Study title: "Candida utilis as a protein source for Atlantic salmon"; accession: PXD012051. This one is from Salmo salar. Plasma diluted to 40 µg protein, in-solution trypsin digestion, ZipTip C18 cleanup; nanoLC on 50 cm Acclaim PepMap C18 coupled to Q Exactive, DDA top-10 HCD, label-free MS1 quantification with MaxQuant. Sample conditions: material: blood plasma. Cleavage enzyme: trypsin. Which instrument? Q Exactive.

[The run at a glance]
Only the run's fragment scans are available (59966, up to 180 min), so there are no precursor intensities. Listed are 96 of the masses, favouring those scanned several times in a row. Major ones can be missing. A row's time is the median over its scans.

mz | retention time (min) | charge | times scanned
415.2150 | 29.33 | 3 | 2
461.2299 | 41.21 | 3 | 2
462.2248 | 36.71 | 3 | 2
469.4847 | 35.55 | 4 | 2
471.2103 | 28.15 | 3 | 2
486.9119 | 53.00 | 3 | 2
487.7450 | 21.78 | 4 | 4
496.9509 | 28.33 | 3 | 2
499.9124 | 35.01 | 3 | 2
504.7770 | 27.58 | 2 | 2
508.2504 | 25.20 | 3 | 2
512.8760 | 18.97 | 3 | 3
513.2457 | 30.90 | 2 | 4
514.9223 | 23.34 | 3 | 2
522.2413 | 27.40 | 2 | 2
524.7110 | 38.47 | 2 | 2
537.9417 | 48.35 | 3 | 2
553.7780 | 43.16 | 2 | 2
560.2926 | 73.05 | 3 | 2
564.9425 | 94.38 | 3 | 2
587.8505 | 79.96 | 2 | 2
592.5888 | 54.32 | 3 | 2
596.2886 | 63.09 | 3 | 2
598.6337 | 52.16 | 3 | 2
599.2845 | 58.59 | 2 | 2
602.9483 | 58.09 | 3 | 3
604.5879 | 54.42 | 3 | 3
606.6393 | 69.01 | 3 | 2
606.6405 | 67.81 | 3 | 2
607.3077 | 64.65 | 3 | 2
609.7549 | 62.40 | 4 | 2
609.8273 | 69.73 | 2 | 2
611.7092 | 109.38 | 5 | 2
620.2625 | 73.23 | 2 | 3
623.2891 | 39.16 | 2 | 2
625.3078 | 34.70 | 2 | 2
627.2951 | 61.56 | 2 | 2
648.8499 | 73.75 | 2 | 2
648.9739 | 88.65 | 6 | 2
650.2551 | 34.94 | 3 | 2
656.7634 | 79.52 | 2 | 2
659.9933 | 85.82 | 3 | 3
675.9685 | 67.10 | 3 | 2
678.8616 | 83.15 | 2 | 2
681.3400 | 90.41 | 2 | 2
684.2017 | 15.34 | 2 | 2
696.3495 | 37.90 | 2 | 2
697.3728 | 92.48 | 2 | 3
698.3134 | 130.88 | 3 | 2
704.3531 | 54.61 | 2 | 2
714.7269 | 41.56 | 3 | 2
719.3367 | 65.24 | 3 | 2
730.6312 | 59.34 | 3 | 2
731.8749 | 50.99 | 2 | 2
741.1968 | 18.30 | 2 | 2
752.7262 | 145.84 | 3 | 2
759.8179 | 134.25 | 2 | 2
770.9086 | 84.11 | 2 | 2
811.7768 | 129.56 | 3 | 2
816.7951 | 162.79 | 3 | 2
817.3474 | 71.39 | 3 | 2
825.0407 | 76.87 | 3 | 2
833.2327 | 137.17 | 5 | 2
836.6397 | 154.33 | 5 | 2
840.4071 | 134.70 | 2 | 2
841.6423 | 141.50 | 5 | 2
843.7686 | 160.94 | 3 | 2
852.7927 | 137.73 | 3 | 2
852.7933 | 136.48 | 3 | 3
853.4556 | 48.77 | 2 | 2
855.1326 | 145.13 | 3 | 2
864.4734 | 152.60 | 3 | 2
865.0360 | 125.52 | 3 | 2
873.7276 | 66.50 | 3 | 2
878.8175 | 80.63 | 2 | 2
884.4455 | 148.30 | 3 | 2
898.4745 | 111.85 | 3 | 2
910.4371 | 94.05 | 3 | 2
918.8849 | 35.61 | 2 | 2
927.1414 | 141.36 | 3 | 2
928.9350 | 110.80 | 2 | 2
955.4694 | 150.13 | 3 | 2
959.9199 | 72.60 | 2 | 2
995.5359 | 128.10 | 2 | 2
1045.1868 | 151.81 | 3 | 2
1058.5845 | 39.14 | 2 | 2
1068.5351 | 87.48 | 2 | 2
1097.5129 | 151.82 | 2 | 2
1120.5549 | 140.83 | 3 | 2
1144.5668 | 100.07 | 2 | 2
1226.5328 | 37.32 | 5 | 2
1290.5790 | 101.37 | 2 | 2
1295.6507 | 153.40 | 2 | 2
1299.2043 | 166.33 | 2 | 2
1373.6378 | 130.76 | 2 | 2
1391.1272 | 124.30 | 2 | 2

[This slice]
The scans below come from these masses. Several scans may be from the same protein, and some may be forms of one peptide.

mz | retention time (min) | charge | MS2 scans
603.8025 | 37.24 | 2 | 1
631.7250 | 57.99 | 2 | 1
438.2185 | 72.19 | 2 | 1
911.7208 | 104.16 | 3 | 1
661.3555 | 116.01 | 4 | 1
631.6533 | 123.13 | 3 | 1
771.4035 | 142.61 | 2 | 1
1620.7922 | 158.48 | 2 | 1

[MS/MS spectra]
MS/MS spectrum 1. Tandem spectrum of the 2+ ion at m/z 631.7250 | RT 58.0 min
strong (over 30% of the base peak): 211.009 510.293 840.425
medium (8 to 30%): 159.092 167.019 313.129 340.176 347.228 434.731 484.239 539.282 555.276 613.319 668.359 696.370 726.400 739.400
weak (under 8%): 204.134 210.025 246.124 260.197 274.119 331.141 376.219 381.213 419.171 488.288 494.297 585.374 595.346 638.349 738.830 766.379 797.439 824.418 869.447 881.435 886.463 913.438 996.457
First choice: no reliable match

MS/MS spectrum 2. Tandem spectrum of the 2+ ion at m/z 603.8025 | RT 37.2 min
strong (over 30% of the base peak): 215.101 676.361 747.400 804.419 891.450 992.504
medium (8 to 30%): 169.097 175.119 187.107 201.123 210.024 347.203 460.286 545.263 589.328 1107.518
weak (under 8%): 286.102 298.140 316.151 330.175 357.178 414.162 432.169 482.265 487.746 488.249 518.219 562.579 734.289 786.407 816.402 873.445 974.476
First choice: VDTSGASEITAR 99%
Protein: Lysozyme g (lysG, A6PZ97)
Peak annotations:
804.419,y8
676.361,y6
891.450,y9
215.101,b2
992.504,y10
747.400,y7
460.286,y4
187.107,a2
1107.518,y11
175.119,y1
589.328,y5
347.203,y3
545.263,y11-H2O++
298.140,b3-H2O
316.151,b3
873.445,y9-H2O
786.407,y8-H2O
330.175,y3-NH3
488.249,y10-H2O++ iso1
487.746,y10-H2O++

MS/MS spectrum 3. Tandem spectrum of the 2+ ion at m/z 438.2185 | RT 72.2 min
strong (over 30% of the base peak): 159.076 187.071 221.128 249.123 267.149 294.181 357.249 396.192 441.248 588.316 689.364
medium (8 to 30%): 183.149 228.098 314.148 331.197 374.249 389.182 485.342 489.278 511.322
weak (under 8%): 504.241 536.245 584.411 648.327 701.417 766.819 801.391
First choice: GETFFFK 98%
Protein: 72 kDa type IV collagenase (LOC106562416, A0A1S3KVU5)
Peak annotations:
294.181,y2
159.076,a2
441.248,y3
249.123,internal TF
221.128,internal TF-CO
187.071,b2
689.364,y5
396.192,internal TFF
588.316,y4

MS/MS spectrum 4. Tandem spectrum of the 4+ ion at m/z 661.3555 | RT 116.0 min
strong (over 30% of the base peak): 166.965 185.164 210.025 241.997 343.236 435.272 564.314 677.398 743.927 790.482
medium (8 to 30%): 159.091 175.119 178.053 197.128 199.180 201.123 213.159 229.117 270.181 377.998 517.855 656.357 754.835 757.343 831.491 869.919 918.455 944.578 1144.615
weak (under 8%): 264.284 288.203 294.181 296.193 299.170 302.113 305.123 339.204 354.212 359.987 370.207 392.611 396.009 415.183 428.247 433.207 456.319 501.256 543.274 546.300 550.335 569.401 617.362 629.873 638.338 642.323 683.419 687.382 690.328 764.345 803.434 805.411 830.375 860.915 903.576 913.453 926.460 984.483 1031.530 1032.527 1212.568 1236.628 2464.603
First choice: IVGAWDSEKHISQGTEILIEFIR at M+1 99%
Protein: Lysozyme g (lysG, A6PZ97)
Peak annotations:
677.398,y5
564.314,y4
185.164,a2
790.482,y6
435.272,y3
869.919,b16++
175.119,y1
159.091,imm. W
201.123,internal IS
270.181,b3
213.159,b2
546.300,y4-H2O
805.411,b15++
860.915,b16-H2O++
1236.628,b11
926.460,b17++
903.576,y7
302.113,internal WD
642.323,b6
339.204,y5++
288.203,y2

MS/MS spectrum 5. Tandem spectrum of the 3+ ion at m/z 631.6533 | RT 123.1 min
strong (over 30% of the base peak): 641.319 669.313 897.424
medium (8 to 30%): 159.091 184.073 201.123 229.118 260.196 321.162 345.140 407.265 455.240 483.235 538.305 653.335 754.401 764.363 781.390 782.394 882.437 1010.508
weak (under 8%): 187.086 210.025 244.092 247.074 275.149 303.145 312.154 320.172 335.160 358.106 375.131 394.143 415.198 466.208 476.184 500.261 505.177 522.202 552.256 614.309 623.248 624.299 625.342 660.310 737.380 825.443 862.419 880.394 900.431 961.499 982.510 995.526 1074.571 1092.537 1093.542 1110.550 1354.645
First choice: SSSSFVKSSITQIYDSR at M+1 70%
Protein: Uncharacterized protein isoform X1 (LOC106596098, A0ABM3EF05), if the peptide is right
Peak annotations:
897.424,b9
882.437,y7
653.335,y5
782.394,y6 iso1
781.390,y6
764.363,y6-NH3
1010.508,b10
880.394,b9-NH3
244.092,b3-H2O
995.526,y8
1093.542,b11-H2O

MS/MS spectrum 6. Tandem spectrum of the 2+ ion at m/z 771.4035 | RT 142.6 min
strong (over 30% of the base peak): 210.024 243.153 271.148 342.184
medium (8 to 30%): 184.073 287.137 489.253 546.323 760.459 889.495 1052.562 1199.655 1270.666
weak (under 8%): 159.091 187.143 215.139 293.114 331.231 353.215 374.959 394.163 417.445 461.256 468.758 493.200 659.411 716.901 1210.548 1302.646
First choice: no peptide assigned

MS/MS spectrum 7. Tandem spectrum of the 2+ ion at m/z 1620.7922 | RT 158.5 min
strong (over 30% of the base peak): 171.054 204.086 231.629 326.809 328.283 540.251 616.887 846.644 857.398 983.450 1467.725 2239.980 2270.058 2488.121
First choice: LIADSWNGIPDGIDSAFSLNGIDYTYFFK at M+1 50%; or LIADSWN[Deamidated]GIPDGIDSAFSLNGIDYTYFFK 10%
Deamidation and a 13C precursor both add about 1 Da.
Protein: 72 kDa type IV collagenase (LOC106562416, A0A1S3KVU5), if the peptide is right
Peak annotations (top candidate):
983.450,y7
2270.058,y20
1467.725,b14
857.398,b8

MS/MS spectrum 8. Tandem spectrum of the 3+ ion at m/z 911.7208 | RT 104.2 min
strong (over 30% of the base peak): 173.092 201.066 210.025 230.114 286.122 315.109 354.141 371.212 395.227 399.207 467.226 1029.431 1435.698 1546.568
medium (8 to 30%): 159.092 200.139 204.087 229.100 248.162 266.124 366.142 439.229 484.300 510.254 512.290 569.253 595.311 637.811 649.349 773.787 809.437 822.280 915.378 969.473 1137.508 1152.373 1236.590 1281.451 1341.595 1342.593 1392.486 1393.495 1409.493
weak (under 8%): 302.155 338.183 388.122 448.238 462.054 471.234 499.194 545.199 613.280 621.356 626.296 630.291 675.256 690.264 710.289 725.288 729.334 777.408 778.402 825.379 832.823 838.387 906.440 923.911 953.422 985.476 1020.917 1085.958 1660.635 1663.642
First choice: FPFTFQGENYDGC[Carbamidomethyl]TTQGRDDGYR at M+2 40%
Protein: 72 kDa type IV collagenase (LOC106562416, A0A1S3KVU5), if the peptide is right
Peak annotations:
1546.568,b13-NH3
838.387,y7
338.183,y2
825.379,b7

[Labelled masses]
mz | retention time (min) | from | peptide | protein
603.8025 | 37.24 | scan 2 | VDTSGASEITAR | lysG
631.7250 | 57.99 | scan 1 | unknown | -
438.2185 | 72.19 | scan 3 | GETFFFK | 72 kDa type IV collagenase (A0A1S3KVU5)
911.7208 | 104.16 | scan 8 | FPFTFQGENYDGC[Carbamidomethyl]TTQGRDDGYR at M+2 (only a guess) | 72 kDa type IV collagenase (A0A1S3KVU5), if the peptide is right
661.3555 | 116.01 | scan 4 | IVGAWDSEKHISQGTEILIEFIR at M+1 | lysG
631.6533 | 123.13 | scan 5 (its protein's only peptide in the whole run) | SSSSFVKSSITQIYDSR at M+1 (uncertain) | Uncharacterized protein isoform X1 (A0ABM3EF05), if the peptide is right (rests on one peptide)
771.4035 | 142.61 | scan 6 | unknown | -
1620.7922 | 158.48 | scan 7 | LIADSWNGIPDGIDSAFSLNGIDYTYFFK at M+1 (uncertain) | 72 kDa type IV collagenase (A0A1S3KVU5), if the peptide is right

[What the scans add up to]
- Scans 2 and 4: 2 peptides of Lysozyme g (lysG, A6PZ97). These scans cover residues 26-37 and 118-140 of its 200 residues.